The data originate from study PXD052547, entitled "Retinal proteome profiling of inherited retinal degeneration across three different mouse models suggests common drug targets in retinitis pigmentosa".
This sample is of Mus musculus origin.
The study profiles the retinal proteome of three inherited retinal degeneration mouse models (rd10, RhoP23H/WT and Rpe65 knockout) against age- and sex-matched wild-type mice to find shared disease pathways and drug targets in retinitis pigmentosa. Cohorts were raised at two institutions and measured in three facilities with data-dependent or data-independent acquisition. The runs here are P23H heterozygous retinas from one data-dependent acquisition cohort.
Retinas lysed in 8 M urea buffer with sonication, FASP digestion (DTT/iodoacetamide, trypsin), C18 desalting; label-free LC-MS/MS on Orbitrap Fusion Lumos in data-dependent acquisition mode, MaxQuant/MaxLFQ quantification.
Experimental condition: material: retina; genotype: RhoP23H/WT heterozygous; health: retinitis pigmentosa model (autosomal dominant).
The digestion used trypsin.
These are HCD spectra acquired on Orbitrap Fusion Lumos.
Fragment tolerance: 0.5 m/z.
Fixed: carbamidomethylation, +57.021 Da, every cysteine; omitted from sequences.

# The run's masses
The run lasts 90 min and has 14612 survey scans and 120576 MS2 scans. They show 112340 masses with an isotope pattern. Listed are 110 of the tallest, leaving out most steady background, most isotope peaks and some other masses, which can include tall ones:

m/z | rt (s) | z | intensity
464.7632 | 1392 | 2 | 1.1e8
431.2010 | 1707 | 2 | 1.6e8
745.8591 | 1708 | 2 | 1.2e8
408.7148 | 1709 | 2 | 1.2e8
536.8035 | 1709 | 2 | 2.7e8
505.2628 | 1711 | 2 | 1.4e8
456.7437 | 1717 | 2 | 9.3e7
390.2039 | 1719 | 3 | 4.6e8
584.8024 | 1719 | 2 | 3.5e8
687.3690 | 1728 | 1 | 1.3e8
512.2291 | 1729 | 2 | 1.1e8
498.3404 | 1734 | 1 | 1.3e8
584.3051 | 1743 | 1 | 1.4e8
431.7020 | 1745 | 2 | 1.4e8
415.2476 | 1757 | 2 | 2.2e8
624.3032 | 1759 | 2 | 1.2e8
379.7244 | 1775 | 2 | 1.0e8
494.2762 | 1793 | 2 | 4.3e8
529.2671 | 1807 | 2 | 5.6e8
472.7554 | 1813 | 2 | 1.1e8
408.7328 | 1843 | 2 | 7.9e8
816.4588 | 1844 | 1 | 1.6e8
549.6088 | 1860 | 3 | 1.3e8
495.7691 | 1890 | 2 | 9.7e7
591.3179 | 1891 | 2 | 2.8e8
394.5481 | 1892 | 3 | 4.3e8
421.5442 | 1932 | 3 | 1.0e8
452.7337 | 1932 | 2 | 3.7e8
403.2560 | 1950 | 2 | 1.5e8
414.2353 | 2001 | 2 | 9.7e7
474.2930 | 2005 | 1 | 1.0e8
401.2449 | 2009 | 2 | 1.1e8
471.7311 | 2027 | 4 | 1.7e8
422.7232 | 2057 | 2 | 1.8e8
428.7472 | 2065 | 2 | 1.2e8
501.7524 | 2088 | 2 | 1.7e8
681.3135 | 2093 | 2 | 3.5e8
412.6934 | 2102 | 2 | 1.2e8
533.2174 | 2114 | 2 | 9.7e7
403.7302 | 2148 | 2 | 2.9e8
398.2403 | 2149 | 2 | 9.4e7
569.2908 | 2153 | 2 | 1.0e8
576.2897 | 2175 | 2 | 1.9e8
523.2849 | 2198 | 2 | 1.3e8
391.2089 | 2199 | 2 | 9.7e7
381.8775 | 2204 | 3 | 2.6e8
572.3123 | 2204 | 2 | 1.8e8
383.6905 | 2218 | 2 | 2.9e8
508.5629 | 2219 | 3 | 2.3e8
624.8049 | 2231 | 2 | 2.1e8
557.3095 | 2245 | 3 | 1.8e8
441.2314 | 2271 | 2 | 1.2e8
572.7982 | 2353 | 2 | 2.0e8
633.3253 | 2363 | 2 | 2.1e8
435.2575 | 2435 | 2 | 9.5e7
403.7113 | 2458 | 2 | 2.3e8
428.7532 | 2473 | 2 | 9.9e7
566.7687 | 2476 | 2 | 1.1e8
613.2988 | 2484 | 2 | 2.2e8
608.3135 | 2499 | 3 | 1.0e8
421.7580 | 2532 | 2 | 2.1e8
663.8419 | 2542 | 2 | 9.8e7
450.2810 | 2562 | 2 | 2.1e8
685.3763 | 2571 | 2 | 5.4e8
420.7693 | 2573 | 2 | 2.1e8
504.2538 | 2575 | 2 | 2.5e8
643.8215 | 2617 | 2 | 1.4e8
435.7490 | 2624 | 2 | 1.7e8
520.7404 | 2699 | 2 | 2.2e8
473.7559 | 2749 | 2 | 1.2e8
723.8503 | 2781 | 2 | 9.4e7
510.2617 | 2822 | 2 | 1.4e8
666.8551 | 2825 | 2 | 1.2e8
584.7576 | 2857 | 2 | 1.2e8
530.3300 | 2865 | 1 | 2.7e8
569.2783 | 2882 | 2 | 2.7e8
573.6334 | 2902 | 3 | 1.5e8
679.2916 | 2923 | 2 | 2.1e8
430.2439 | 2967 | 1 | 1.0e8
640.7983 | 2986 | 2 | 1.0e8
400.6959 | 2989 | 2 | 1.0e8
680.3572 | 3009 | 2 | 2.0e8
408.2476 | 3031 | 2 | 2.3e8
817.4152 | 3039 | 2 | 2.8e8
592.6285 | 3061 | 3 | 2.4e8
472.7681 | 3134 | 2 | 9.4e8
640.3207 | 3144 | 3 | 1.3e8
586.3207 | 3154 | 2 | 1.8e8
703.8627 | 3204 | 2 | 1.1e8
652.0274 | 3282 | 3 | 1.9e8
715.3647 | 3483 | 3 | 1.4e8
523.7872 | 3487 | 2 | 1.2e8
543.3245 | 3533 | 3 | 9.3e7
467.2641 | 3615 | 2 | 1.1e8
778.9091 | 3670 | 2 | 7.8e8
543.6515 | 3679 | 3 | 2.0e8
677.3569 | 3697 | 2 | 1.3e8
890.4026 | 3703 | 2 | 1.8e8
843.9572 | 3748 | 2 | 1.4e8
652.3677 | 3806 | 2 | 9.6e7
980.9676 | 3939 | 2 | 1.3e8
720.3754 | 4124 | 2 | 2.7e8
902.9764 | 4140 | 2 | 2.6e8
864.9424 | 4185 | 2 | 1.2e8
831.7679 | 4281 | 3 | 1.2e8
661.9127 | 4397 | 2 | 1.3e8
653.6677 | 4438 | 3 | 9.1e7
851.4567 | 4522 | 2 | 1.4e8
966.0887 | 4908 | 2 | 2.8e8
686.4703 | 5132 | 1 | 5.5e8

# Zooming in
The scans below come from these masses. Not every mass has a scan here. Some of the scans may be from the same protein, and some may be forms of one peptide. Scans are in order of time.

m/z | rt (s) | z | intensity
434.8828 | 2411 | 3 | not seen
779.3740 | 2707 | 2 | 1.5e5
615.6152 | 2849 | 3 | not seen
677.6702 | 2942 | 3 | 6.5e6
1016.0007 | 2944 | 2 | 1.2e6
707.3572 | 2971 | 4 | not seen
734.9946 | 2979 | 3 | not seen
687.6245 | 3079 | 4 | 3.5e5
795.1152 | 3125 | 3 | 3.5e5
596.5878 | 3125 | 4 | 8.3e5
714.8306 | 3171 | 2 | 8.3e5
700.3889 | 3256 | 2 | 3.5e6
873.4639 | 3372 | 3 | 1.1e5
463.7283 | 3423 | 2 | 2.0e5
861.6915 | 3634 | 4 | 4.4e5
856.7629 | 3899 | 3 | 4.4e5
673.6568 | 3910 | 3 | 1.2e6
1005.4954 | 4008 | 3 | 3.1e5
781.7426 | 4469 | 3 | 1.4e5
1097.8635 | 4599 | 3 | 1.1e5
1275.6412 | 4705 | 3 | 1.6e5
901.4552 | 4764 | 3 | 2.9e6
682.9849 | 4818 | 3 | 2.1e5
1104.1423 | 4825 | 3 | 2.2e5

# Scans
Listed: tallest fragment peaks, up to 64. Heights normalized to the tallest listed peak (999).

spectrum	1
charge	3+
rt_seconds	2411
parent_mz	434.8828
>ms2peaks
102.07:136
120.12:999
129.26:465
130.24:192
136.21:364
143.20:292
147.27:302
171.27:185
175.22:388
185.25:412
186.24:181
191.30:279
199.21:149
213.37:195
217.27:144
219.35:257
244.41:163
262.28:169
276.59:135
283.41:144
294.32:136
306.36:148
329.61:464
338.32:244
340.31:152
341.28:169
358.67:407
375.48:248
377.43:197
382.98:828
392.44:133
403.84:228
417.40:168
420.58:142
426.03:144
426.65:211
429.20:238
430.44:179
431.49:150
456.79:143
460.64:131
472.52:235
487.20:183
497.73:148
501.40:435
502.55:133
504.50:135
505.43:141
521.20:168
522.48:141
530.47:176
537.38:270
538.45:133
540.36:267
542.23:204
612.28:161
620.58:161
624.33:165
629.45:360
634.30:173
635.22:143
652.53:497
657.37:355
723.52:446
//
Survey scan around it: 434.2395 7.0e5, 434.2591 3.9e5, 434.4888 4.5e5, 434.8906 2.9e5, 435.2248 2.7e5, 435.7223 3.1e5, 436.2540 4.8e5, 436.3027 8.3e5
Matches:
1. EEAEKDGGPKSR, probability 0.50
2. DYEKVYQTEK, probability 0.05
3. something unlisted, probability 0.45
Fragment ions for the leading candidate: 175.22: y1+ +R; 262.28: y2+ +S; 358.67: y7++; 294.32: b5++; 521.20: b10++; 102.07: a1+; 487.20: y4+ or y9++; 429.20: precursor-H2O+++

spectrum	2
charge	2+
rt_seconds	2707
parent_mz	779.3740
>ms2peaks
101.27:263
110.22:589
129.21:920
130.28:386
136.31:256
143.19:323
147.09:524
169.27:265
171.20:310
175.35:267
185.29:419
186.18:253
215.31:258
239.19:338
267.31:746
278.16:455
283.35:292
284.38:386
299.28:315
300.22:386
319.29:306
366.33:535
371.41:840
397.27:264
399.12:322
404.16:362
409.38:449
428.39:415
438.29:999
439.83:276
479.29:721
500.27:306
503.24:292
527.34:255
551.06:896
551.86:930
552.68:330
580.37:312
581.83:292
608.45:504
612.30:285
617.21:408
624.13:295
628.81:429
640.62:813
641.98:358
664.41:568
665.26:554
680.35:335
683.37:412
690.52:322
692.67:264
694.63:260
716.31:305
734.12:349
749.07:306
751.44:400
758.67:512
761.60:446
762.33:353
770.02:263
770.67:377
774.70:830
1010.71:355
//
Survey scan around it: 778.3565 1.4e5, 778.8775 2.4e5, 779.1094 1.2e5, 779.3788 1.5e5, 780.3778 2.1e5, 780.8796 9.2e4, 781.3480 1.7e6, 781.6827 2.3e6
Matches:
1. KGIEGTYQELCMK at M+1, probability 0.60
2. KGIEGTYQ[Deamidated]ELCMK, probability 0.30
Fragment ions for the leading candidate: 147.09: y1+ +K; 278.16: y2+ +M; 438.29: y3+ +C; 680.35: y5+ +EL; 299.28: b3+ +KGI; 428.39: b4+ +E; 169.27: b2-NH3+; 101.27: a1+; 770.02: precursor-H2O++; 136.31: imm. Y

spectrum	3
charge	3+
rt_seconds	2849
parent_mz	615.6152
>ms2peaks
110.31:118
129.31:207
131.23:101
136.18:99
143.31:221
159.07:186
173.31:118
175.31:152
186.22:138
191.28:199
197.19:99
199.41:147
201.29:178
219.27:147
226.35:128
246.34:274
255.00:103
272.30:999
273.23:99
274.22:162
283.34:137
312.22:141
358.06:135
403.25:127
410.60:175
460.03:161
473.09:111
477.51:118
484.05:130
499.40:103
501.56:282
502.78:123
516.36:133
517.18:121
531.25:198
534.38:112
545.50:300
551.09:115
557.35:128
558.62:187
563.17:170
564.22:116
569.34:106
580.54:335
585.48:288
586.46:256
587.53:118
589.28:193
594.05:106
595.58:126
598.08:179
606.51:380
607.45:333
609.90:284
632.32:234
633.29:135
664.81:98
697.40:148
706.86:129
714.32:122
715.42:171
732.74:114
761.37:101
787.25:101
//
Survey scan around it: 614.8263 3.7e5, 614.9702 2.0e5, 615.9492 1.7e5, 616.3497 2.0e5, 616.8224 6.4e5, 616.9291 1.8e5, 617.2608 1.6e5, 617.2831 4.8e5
Matches:
1. SMAQVHLDAMETGSDPR, probability 0.99
Fragment ions: 175.31: y1+ +R; 272.30: y2+ +P; 531.25: y5+ +GSD; 632.32: y6+ +T; 761.37: y7+ +E; 664.81: y12++; 714.32: y13++ +V; 477.51: b9++; 609.90: precursor-H2O+++

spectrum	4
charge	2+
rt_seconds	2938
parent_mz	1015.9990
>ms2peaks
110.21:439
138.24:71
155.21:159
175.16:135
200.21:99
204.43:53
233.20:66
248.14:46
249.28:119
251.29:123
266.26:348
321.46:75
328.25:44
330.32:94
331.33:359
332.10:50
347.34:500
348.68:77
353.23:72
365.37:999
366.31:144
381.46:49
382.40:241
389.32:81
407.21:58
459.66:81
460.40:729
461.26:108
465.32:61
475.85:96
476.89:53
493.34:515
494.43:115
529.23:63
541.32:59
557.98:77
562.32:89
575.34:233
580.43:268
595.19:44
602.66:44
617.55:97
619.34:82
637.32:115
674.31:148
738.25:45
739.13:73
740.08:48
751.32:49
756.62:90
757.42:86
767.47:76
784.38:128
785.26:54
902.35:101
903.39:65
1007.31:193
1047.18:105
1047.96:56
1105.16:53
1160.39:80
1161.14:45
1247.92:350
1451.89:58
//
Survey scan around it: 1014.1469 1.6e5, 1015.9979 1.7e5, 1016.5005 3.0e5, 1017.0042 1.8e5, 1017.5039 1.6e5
Matches:
1. NLHQSGFSLSGTQVDEGVR, probability 0.99
Fragment ions: 175.16: y1+ +R; 331.33: y3+ +GV; 460.40: y4+ +E; 575.34: y5+ +D; 674.31: y6+ +V; 1160.39: y11+; 1247.92: y12+ +S; 1451.89: y14+ +GF; 365.37: b3+ +NLH; 493.34: b4+ +Q; 580.43: b5+ +S; 637.32: b6+ +G; 784.38: b7+ +F; 347.34: b3-H2O+; 562.32: b5-H2O+; 619.34: b6-H2O+; 767.47: b7-NH3+; 200.21: a2+; 465.32: a4+; 756.62: a7+; 1007.31: precursor-H2O++; 110.21: imm. H; 366.31: b3+ isotope; 461.26: y4+ isotope; 494.43: b4+ isotope; 785.26: b7+ isotope

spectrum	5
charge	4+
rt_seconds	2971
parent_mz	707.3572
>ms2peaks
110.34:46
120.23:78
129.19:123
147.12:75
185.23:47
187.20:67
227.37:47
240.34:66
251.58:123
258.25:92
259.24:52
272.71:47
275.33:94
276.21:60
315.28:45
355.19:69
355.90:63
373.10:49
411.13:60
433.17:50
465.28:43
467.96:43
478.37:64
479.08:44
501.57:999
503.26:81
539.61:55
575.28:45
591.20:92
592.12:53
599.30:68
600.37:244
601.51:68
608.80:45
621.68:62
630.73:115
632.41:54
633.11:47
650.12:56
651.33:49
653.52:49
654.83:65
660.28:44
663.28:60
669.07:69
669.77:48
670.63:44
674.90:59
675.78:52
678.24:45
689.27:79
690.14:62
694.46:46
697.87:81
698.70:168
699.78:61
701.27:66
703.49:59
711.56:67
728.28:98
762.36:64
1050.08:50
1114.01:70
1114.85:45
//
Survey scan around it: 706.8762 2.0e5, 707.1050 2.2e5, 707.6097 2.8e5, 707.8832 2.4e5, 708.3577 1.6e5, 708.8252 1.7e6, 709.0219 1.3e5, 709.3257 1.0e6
Matches:
1. LGHGLLSGEYSKPALESGDGEQVPEQK at M+1, probability 0.90
Fragment ions: 147.12: y1+ +K; 275.33: y2+ +Q; 501.57: y4+ +PE; 251.58: y4++; 600.37: y5+ +V; 728.28: y6+ +Q; 697.87: y19+++; 478.37: b5+; 591.20: b6+ +L; 129.19: y1-H2O+; 258.25: y2-NH3+; 601.51: y5+ isotope

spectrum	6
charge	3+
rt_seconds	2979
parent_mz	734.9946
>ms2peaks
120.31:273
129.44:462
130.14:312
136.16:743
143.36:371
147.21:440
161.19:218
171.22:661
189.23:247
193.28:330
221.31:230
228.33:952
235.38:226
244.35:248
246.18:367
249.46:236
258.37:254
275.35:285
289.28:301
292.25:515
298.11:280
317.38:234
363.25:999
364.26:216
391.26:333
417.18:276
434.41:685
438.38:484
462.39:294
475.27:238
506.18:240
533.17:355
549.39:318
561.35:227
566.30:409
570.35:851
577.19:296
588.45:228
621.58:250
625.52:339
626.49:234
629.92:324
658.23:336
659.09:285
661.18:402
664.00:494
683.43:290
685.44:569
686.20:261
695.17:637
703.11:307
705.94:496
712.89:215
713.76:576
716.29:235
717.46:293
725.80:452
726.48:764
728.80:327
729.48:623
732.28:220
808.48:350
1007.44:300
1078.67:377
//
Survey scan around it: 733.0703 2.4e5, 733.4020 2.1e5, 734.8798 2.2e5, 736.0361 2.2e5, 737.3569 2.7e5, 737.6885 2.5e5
Matches:
1. STGACFLTDGVYSHEACAQK at M+1, probability 0.90
Fragment ions: 147.21: y1+ +K; 275.35: y2+ +Q; 577.19: y5+ +ACA; 625.52: y11++; 1007.44: y18++; 705.94: y19+++ +T; 189.23: b2+ +ST; 246.18: b3+ +G; 317.38: b4+ +A; 161.19: a2+; 506.18: y4+ or b10++; 728.80: precursor-H2O+++; 120.31: imm. F; 136.16: imm. Y

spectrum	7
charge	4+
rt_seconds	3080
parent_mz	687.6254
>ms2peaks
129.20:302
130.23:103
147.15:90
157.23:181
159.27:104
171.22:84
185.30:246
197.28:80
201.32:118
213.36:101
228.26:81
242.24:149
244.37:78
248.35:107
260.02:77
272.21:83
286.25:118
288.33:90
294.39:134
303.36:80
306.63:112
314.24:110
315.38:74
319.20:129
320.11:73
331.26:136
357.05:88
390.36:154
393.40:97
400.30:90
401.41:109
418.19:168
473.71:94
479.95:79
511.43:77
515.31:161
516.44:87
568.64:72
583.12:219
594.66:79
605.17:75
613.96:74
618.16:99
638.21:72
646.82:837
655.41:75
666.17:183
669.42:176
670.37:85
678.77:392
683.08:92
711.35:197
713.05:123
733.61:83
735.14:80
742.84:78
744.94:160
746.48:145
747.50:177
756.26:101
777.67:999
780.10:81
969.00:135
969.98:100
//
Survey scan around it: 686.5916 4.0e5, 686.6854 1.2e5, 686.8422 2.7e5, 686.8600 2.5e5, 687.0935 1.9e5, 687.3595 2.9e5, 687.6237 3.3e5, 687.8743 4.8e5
Matches:
1. TSAASPPVVPSAEQPRPIVEEELSKK at M+1, probability 0.90
Fragment ions: 147.15: y1+ +K; 733.61: y6+; 969.00: y17++; 646.82: y17+++; 744.94: y20+++ +PVV; 260.02: b3+ +TSA; 331.26: b4+ +A; 418.19: b5+ +S; 515.31: b6+ +P; 711.35: b8+ +PV; 129.20: y1-H2O+; 242.24: b3-H2O+; 400.30: b5-H2O+; 683.08: precursor-H2O++++

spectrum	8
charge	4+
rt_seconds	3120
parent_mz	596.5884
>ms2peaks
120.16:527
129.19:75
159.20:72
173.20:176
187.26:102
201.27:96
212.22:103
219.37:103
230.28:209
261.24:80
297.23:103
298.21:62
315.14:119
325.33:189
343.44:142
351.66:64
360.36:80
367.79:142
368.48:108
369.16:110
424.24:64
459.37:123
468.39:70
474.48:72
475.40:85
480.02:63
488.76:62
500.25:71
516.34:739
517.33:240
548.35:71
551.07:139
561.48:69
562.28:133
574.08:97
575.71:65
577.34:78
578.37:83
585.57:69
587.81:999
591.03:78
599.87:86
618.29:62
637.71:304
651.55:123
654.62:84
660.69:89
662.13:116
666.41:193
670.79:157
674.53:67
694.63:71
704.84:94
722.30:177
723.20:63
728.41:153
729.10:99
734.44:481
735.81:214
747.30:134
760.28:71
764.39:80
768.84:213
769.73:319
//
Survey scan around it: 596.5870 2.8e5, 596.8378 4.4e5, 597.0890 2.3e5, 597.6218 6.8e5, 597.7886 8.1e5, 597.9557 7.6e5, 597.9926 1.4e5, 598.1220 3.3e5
Matches:
1. GATIPYRPKPASTPVIFAGGQVR, probability 0.99
Fragment ions: 459.37: y4+; 516.34: y5+ +G; 734.44: y7+ +FA; 367.79: y7++; 129.19: b2+ +GA; 230.28: b3+ +T; 343.44: b4+ +I; 212.22: b3-H2O+; 325.33: b4-H2O+; 120.16: imm. F; 517.33: y5+ isotope

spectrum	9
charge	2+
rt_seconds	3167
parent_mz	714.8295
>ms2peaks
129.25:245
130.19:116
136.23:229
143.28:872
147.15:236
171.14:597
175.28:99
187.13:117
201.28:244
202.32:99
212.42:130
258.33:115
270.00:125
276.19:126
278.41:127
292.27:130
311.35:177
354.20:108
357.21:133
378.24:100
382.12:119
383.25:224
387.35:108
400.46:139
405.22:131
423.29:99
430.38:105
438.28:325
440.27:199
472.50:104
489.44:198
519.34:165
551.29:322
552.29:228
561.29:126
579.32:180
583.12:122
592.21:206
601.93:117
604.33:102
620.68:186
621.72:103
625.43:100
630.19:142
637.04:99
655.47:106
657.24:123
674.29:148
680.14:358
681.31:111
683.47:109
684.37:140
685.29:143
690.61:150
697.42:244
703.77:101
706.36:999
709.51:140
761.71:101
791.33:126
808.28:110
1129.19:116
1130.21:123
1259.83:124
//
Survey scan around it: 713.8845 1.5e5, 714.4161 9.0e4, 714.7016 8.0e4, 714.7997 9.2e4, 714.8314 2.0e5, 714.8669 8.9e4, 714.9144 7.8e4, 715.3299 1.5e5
Matches:
1. GIEGTYQELCMK, probability 0.99
Fragment ions: 147.15: y1+ +K; 438.28: y3+ +CM; 551.29: y4+ +L; 680.14: y5+ +E; 808.28: y6+ +Q; 171.14: b2+ +GI; 357.21: b4+ +EG; 791.33: y6-NH3+; 440.27: b5-H2O+; 143.28: a2+; 136.23: imm. Y; 681.31: y5+ isotope

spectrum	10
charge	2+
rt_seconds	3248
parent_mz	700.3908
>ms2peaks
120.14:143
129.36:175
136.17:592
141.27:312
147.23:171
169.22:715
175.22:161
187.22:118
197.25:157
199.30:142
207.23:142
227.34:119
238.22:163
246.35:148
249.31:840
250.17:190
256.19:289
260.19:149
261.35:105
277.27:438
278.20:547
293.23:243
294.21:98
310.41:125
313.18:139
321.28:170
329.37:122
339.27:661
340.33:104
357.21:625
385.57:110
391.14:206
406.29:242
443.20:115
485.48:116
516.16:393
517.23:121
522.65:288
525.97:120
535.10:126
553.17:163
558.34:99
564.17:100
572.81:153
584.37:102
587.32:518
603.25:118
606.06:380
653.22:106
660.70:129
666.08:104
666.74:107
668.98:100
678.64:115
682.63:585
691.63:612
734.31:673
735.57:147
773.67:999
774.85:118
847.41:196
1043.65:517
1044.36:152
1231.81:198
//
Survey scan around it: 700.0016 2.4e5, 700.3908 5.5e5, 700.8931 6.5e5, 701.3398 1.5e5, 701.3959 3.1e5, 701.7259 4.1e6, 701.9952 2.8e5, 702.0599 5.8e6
Matches:
1. PASTPVIFAGGQVR, probability 0.99
Fragment ions: 175.22: y1+ +R; 516.16: y5+; 587.32: y6+ +A; 734.31: y7+ +F; 847.41: y8+ +I; 1043.65: y10+ +PV; 522.65: y10++; 572.81: y11++ +T; 1231.81: y12+ +S; 169.22: b2+ +PA; 256.19: b3+ +S; 357.21: b4+ +T; 553.17: b6+ +PV; 238.22: b3-H2O+; 339.27: b4-H2O+; 141.27: a2+; 691.63: precursor-H2O++; 120.14: imm. F; 517.23: y5+ isotope

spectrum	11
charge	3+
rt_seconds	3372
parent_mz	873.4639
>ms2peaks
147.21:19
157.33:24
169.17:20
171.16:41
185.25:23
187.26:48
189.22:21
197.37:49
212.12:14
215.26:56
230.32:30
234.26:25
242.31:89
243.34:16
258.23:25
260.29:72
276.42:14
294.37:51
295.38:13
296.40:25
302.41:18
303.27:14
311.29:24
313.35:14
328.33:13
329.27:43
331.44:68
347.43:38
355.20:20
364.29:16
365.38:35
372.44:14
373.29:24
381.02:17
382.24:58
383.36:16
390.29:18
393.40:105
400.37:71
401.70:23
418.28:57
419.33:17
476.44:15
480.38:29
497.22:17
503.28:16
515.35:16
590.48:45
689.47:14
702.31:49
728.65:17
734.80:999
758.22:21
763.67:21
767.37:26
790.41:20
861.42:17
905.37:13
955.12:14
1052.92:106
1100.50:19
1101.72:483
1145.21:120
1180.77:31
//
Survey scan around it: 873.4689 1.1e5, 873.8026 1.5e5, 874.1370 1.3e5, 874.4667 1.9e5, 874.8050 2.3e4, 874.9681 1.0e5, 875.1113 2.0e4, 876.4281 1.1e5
Matches:
1. TSAASPPVVPSAEQPRPIVEEELSK, probability 0.99
Fragment ions: 234.26: y2+ +SK; 347.43: y3+ +L; 1052.92: y19++; 189.22: b2+ +TS; 260.29: b3+ +A; 331.44: b4+ +A; 418.28: b5+ +S; 171.16: b2-H2O+; 242.31: b3-H2O+; 400.37: b5-H2O+; 734.80: y20+++ or y6+; 419.33: b5+ isotope

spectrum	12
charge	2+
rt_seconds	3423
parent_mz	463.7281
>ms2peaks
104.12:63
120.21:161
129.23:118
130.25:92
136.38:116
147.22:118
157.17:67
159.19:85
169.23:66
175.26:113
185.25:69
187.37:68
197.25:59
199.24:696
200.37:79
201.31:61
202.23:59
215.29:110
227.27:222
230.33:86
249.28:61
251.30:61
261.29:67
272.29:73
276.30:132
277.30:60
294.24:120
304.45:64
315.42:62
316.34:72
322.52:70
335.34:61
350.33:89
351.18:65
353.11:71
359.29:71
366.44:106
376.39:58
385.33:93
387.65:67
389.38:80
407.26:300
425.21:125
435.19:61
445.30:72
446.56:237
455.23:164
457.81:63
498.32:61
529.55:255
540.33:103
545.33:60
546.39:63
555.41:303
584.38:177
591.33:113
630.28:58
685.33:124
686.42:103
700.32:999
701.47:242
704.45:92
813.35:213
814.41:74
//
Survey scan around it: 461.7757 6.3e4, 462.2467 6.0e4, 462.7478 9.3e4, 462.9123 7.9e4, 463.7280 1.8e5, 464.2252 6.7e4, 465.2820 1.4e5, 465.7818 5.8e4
Matches:
1. LLCDMFK, probability 0.98
Fragment ions: 147.22: y1+ +K; 294.24: y2+ +F; 425.21: y3+ +M; 540.33: y4+ +D; 700.32: y5+ +C; 813.35: y6+ +L; 227.27: b2+ +LL; 129.23: y1-H2O+; 276.30: y2-H2O+; 199.24: a2+; 359.29: a3+; 407.26: y3-H2O+ or y6++; 104.12: imm. M; 120.21: imm. F; 701.47: y5+ isotope; 814.41: y6+ isotope

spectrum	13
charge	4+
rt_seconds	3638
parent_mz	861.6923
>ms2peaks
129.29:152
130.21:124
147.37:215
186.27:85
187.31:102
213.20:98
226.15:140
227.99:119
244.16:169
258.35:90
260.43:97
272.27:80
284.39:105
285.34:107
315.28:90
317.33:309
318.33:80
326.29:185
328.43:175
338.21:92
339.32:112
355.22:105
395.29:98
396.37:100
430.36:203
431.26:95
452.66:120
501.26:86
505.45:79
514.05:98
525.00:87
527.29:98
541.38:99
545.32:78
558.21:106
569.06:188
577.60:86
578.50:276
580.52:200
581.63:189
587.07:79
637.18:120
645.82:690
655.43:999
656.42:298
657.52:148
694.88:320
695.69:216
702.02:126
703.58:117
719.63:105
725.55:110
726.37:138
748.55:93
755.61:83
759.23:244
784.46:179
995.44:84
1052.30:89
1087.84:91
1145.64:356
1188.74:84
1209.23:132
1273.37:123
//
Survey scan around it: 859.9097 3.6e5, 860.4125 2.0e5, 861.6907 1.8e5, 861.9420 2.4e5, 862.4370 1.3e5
Matches:
1. RKPPVPLDWAEVQSQGEANADQQNEPQLGLK at M+1, probability 0.55
2. RKPPVPLDWAEVQ[Deamidated]SQGEANADQQNEPQLGLK, probability 0.10
3. RKPPVPLDWAEVQSQ[Deamidated]GEANADQQNEPQLGLK, probability 0.10
4. RKPPVPLDWAEVQSQGEAN[Deamidated]ADQQNEPQLGLK, probability 0.05
5. something unlisted, probability 0.20
Fragment ions for the leading candidate: 147.37: y1+ +K; 260.43: y2+ +L; 317.33: y3+ +G; 430.36: y4+ +L; 655.43: y6+ +PQ; 328.43: y6++; 784.46: y7+ +E; 514.05: y9++ +QN; 285.34: b2+ +RK; 578.50: b5+ +PPV; 338.21: b6++ +P; 452.66: b8++ +LD; 545.32: b9++ +W; 645.82: b11++ +AE; 694.88: b12++ +V; 759.23: b13++ +Q; 995.44: b18++; 1052.30: b19++ +N; 702.02: b19+++; 1087.84: b20++ +A; 1209.23: b22++ +DQ; 1273.37: b23++ +Q; 541.38: y5-NH3+; 129.29: a1+ or y1-H2O+; 656.42: y6+ isotope

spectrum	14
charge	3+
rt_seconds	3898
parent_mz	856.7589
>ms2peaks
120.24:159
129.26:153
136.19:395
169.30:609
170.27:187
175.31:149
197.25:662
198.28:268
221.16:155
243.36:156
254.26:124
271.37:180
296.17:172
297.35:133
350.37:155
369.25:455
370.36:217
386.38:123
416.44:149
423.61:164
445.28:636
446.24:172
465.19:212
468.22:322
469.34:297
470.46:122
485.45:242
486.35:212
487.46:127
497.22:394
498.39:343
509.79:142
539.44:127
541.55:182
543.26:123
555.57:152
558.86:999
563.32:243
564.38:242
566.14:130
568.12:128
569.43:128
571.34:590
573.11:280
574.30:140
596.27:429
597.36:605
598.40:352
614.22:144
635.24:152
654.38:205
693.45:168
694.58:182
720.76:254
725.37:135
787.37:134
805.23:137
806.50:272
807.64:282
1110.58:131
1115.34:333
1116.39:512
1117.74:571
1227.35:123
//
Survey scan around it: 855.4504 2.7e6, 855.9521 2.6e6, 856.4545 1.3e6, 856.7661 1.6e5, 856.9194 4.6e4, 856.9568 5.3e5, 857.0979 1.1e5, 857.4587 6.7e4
Matches:
1. YGEDGLAGESVEFQNLATLKPSNK at M+1, probability 0.50
2. YGEDGLAGESVEFQ[Deamidated]NLATLKPSNK, probability 0.20
3. YGEDGLAGESVEFQN[Deamidated]LATLKPSNK, probability 0.10
4. something unlisted, probability 0.20
Fragment ions for the leading candidate: 445.28: y4+; 573.11: y5+ +K; 787.37: y7+ +TL; 221.16: b2+ +YG; 465.19: b4+ +ED; 635.24: b6+ +GL; 1110.58: b21++; 120.24: imm. F; 136.19: imm. Y; 446.24: y4+ isotope; 574.30: y5+ isotope

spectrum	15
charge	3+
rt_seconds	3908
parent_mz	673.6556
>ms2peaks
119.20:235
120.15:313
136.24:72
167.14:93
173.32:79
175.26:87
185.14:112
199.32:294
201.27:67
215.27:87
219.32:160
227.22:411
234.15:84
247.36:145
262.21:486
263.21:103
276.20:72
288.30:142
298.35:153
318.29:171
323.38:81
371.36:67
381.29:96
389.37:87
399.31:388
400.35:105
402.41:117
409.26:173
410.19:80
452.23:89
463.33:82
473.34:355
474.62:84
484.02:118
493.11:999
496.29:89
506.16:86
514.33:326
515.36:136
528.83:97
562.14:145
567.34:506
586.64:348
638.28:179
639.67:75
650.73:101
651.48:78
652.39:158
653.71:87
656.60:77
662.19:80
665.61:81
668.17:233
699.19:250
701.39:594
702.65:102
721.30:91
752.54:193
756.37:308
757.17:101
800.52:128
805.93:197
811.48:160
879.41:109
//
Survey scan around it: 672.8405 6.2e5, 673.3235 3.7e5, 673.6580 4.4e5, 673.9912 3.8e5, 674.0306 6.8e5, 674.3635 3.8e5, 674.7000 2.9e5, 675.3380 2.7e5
Matches:
1. TCFVDCLIEQ[Deamidated]THPEIR, probability 0.85
2. TCFVDCLIEQTHPEIR at M+1, probability 0.10
Fragment ions for the leading candidate: 175.26: y1+ +R; 288.30: y2+ +I; 514.33: y4+ +PE; 752.54: y6+ +TH; 506.16: y8++ +EQ[Deamidated]; 699.19: y11++ +CLI; 756.37: y12++ +D; 805.93: y13++ +V; 262.21: b2+ +TC; 409.26: b3+ +F; 234.15: a2+; 381.29: a3+; 496.29: y4-H2O+ or b8-H2O++; 120.15: imm. F; 515.36: y4+ isotope

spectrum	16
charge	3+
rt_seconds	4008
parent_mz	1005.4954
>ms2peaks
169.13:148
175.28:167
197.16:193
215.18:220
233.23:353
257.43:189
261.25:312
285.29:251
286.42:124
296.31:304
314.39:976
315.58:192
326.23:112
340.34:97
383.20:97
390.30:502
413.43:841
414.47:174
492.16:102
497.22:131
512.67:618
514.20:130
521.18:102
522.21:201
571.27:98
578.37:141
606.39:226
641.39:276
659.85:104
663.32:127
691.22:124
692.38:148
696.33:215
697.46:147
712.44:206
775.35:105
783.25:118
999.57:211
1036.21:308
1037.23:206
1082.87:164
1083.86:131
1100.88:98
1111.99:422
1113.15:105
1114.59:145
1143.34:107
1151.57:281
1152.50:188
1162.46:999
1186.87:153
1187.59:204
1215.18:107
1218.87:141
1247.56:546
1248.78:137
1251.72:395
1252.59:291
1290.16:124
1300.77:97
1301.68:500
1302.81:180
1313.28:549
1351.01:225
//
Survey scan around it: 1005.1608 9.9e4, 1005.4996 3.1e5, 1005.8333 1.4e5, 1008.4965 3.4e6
Matches: no peptide assigned

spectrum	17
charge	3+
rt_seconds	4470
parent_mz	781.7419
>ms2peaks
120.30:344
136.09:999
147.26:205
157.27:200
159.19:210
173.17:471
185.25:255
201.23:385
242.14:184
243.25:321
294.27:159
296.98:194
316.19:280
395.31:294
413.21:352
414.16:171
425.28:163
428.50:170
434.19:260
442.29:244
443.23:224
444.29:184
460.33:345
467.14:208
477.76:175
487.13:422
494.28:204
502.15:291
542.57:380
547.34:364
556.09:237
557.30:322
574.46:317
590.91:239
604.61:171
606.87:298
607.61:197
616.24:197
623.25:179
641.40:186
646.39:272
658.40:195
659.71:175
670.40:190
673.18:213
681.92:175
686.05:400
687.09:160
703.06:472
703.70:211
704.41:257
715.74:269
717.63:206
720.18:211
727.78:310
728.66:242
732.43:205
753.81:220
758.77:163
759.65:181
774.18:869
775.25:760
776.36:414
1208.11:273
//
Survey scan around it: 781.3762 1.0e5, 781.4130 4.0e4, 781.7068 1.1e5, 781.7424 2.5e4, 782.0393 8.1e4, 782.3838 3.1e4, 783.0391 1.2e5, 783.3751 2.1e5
Matches:
1. ALENQCQQQIQLIEVLSAEK at M+1, probability 0.90
Fragment ions: 147.26: y1+ +K; 434.19: y4+ +SAE; 547.34: y5+ +L; 646.39: y6+ +V; 686.05: y12++; 185.25: b2+ +AL; 607.61: b10++; 727.78: b12++ +QL; 157.27: a2+

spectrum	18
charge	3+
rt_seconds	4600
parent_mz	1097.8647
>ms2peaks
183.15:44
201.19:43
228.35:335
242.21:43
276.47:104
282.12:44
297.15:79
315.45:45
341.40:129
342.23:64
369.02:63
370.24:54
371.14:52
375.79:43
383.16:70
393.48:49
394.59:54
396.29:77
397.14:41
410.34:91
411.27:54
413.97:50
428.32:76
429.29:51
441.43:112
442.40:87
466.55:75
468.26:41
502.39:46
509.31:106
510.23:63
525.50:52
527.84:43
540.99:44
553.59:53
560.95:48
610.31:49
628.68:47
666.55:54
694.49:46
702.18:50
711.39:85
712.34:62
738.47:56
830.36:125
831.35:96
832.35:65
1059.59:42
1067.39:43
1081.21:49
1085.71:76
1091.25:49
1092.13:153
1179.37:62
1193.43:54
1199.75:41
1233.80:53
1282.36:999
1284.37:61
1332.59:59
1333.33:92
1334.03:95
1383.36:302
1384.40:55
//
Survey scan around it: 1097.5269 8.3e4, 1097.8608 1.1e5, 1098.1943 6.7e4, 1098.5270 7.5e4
Matches:
1. LNLSVTTPYNADFDGDEMN[Deamidated]LHLPQSLETR, probability 0.60
2. LNLSVTTPYN[Deamidated]ADFDGDEMNLHLPQSLETR, probability 0.10
3. something unlisted, probability 0.30
Fragment ions for the leading candidate: 276.47: y2+ +TR; 830.36: y7+; 540.99: y9++ +HL; 1059.59: y18++; 1233.80: y21++ +YNA; 1282.36: y22++ +P; 1383.36: y24++ +TT; 228.35: b2+ +LN; 341.40: b3+ +L; 428.32: b4+ +S; 628.68: b6+ +VT; 410.34: b4-H2O+; 509.31: b5-H2O+; 1085.71: b10-H2O+; 711.39: b7-H2O+ or y12-H2O++; 1092.13: precursor-H2O+++

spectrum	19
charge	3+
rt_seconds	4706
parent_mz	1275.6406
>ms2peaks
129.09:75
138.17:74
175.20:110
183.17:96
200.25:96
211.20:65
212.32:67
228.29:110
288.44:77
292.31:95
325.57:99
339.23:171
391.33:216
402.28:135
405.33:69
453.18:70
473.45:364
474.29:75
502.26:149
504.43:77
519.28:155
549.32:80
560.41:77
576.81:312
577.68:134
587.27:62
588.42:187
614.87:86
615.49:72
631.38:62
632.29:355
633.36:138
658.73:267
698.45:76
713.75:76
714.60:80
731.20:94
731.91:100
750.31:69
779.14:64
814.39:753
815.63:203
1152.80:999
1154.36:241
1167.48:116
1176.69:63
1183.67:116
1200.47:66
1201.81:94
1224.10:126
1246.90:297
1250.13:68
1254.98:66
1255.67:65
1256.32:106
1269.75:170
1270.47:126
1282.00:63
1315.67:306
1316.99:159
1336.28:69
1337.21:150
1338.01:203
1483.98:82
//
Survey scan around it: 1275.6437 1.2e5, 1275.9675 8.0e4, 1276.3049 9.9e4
Matches:
1. QVYQIVKPLNPN[Deamidated]FCFLQCTSAYPLQPEDANLR, probability 0.35
2. QVYQIVKPLNPNFCFLQCTSAYPLQPEDANLR at M+1, probability 0.35
3. QVYQIVKPLN[Deamidated]PNFCFLQCTSAYPLQPEDANLR, probability 0.15
4. QVYQIVKPLNPNFCFLQ[Deamidated]CTSAYPLQPEDANLR, probability 0.10
Fragment ions for the leading candidate: 175.20: y1+ +R; 288.44: y2+ +L; 402.28: y3+ +N; 473.45: y4+ +A; 588.42: y5+ +D; 814.39: y7+ +PE; 1152.80: y10+ +PLQ; 576.81: y10++; 1315.67: y11+ +Y; 658.73: y11++; 1483.98: y25++; 228.29: b2+ +QV; 391.33: b3+ +Y; 519.28: b4+ +Q; 632.29: b5+ +I; 731.20: b6+ +V; 1183.67: b10+; 698.45: b12++ +PN[Deamidated]; 1176.69: b19++; 1255.67: b21++ +SA; 1337.21: b22++ +Y; 211.20: b2-NH3+; 502.26: b4-NH3+; 615.49: b5-NH3+; 1246.90: b21-H2O++; 200.25: a2+; 1269.75: precursor-H2O+++; 474.29: y4+ isotope; 633.36: b5+ isotope

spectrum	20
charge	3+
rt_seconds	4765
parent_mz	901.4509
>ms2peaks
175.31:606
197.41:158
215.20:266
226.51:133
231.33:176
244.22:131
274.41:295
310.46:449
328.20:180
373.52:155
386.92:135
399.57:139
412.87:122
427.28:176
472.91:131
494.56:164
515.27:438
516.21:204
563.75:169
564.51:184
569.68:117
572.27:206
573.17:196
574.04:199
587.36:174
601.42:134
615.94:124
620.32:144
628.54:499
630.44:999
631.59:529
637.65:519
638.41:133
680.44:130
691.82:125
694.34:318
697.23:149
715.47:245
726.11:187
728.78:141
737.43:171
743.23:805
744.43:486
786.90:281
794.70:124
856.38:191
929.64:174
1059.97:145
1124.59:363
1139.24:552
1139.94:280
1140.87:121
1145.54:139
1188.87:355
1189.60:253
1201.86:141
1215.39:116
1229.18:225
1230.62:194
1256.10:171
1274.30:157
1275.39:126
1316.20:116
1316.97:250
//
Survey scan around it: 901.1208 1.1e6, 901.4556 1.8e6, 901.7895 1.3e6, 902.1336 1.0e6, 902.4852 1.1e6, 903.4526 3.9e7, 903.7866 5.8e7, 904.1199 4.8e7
Matches:
1. LEDKDDLDVTELSN[Deamidated]EELLDQLVR, probability 0.40
2. something unlisted, probability 0.60
Fragment ions: 175.31: y1+ +R; 274.41: y2+ +V; 515.27: y4+ +QL; 630.44: y5+ +D; 743.23: y6+ +L; 856.38: y7+ +L; 715.47: y12++; 1230.62: y21++; 601.42: b5+; 472.91: b8++ +DLD; 637.65: b11++ +VTE; 737.43: b13++ +LS; 1215.39: b21++; 628.54: b11-H2O++; 215.20: a2+; 516.21: y4+ isotope; 631.59: y5+ isotope; 744.43: y6+ isotope

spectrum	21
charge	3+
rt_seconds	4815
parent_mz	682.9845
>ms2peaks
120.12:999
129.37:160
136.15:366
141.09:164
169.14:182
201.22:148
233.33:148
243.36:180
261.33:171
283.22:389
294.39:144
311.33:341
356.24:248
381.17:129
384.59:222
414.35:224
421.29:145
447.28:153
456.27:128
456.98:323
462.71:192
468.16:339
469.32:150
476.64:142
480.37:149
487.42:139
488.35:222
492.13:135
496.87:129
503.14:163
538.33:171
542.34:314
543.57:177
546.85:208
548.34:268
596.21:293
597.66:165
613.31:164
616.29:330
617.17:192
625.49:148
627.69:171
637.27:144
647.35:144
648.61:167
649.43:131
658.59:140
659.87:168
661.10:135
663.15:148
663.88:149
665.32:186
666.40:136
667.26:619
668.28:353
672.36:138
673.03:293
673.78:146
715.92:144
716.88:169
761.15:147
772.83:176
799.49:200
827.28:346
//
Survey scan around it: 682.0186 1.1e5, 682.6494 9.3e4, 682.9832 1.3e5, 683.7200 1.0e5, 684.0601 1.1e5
Matches:
1. YFVSEGFELFCAQSFSK at M+1, probability 0.90
Fragment ions: 381.17: y3+ +FSK; 468.16: y4+ +S; 596.21: y5+ +Q; 667.26: y6+ +A; 827.28: y7+ +C; 480.37: b8++; 283.22: a2+; 120.12: imm. F; 136.15: imm. Y; 668.28: y6+ isotope

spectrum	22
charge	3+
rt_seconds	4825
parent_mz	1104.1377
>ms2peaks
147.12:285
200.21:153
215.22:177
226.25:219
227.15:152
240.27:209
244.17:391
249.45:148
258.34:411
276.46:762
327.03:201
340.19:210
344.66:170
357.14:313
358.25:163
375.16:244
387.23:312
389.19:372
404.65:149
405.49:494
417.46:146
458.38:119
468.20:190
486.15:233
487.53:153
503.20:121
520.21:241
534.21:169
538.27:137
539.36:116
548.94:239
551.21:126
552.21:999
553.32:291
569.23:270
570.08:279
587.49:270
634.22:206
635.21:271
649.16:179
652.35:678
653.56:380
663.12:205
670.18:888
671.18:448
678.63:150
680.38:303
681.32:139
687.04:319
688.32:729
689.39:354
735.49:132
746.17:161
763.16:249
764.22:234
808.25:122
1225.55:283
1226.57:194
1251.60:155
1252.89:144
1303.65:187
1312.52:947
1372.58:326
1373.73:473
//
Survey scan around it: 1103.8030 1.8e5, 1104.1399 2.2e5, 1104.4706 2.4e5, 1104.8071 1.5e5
Matches:
1. ELDQTTPQYMENMEQVFEQCQQFEEK at M+1, probability 0.20
2. ELDQTTPQYMENMEQVFEQ[Deamidated]CQQFEEK, probability 0.15
3. ELDQTTPQ[Deamidated]YMENMEQVFEQCQQFEEK, probability 0.15
4. ELDQTTPQYMEN[Deamidated]MEQVFEQCQQFEEK, probability 0.15
5. something unlisted, probability 0.35
Fragment ions for the leading candidate: 147.12: y1+ +K; 552.21: y4+ +FEE; 680.38: y5+ +Q; 548.94: y8++ +QCQ; 1225.55: y9+ +E; 1372.58: y10+ +F; 687.04: y10++; 486.15: b4+; 688.32: b6+ +TT; 1251.60: b20++; 387.23: y3-H2O+; 340.19: b3-H2O+; 468.20: b4-H2O+; 569.23: b5-H2O+; 215.22: a2+; 553.32: y4+ isotope; 681.32: y5+ isotope; 689.39: b6+ isotope; 1226.57: y9+ isotope

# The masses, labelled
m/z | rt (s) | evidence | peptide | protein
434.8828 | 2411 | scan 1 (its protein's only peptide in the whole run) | EEAEKDGGPKSR (uncertain) | Chrna5, if the peptide is right (rests on one peptide)
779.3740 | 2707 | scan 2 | KGIEGTYQELCMK at M+1 (uncertain) | Acsl6
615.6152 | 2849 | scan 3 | SMAQVHLDAMETGSDPR | Nr2e3
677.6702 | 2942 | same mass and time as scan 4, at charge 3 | NLHQSGFSLSGTQVDEGVR | Dpysl3
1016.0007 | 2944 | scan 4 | NLHQSGFSLSGTQVDEGVR | Dpysl3
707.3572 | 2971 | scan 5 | LGHGLLSGEYSKPALESGDGEQVPEQK at M+1 | Usp5
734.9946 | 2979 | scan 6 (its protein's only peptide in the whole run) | STGACFLTDGVYSHEACAQK at M+1 | Rp1 (rests on one peptide)
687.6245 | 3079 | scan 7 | TSAASPPVVPSAEQPRPIVEEELSKK at M+1 | Ppp1r2
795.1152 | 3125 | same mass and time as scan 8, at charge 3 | GATIPYRPKPASTPVIFAGGQVR | Pcbp3
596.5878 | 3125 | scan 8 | GATIPYRPKPASTPVIFAGGQVR | Pcbp3
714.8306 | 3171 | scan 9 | GIEGTYQELCMK | Acsl6
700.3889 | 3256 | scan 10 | PASTPVIFAGGQVR | Pcbp3
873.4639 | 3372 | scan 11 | TSAASPPVVPSAEQPRPIVEEELSK | Ppp1r2
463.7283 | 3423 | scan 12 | LLCDMFK | Nr2e3
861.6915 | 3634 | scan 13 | RKPPVPLDWAEVQSQGEANADQQNEPQLGLK at M+1 (modification uncertain) | Uba2
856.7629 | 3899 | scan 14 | YGEDGLAGESVEFQNLATLKPSNK at M+1 (uncertain) | Polr2a, if the peptide is right
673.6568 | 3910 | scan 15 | TCFVDCLIEQ[Deamidated]THPEIR | Eftud2
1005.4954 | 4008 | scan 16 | unlabelled | -
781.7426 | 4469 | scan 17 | ALENQCQQQIQLIEVLSAEK at M+1 | Fyco1
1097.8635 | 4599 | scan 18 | LNLSVTTPYNADFDGDEMN[Deamidated]LHLPQSLETR (uncertain) | Polr2a, if the peptide is right
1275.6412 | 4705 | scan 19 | QVYQIVKPLNPN[Deamidated]FCFLQCTSAYPLQPEDANLR (modification uncertain) | Nans
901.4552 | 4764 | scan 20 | LEDKDDLDVTELSN[Deamidated]EELLDQLVR (only a guess) | Tmpo, if the peptide is right
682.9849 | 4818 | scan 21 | YFVSEGFELFCAQSFSK at M+1 | Got1
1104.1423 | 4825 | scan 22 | ELDQTTPQYMENMEQVFEQCQQFEEK at M+1 (only a guess) | Pacsin2, if the peptide is right

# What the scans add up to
- Scans 2 and 9: 2 peptides of Long-chain-fatty-acid--CoA ligase 6 (Acsl6, Q91WC3). These scans cover residues 615-627 of its 697 residues.
- Scans 3 and 12: 2 peptides of Photoreceptor-specific nuclear receptor (Nr2e3, Q9QXZ7). These scans cover residues 119-135 and 388-394 of its 395 residues.
- Scans 7 and 11: 2 peptides of Protein phosphatase inhibitor 2 (Ppp1r2, Q9DCL8). These scans cover residues 19-44 of its 206 residues.
- Scans 8 and 10: 2 peptides of Pcbp3 protein (Pcbp3, Q8CFQ6). These scans cover residues 173-195 of its 249 residues.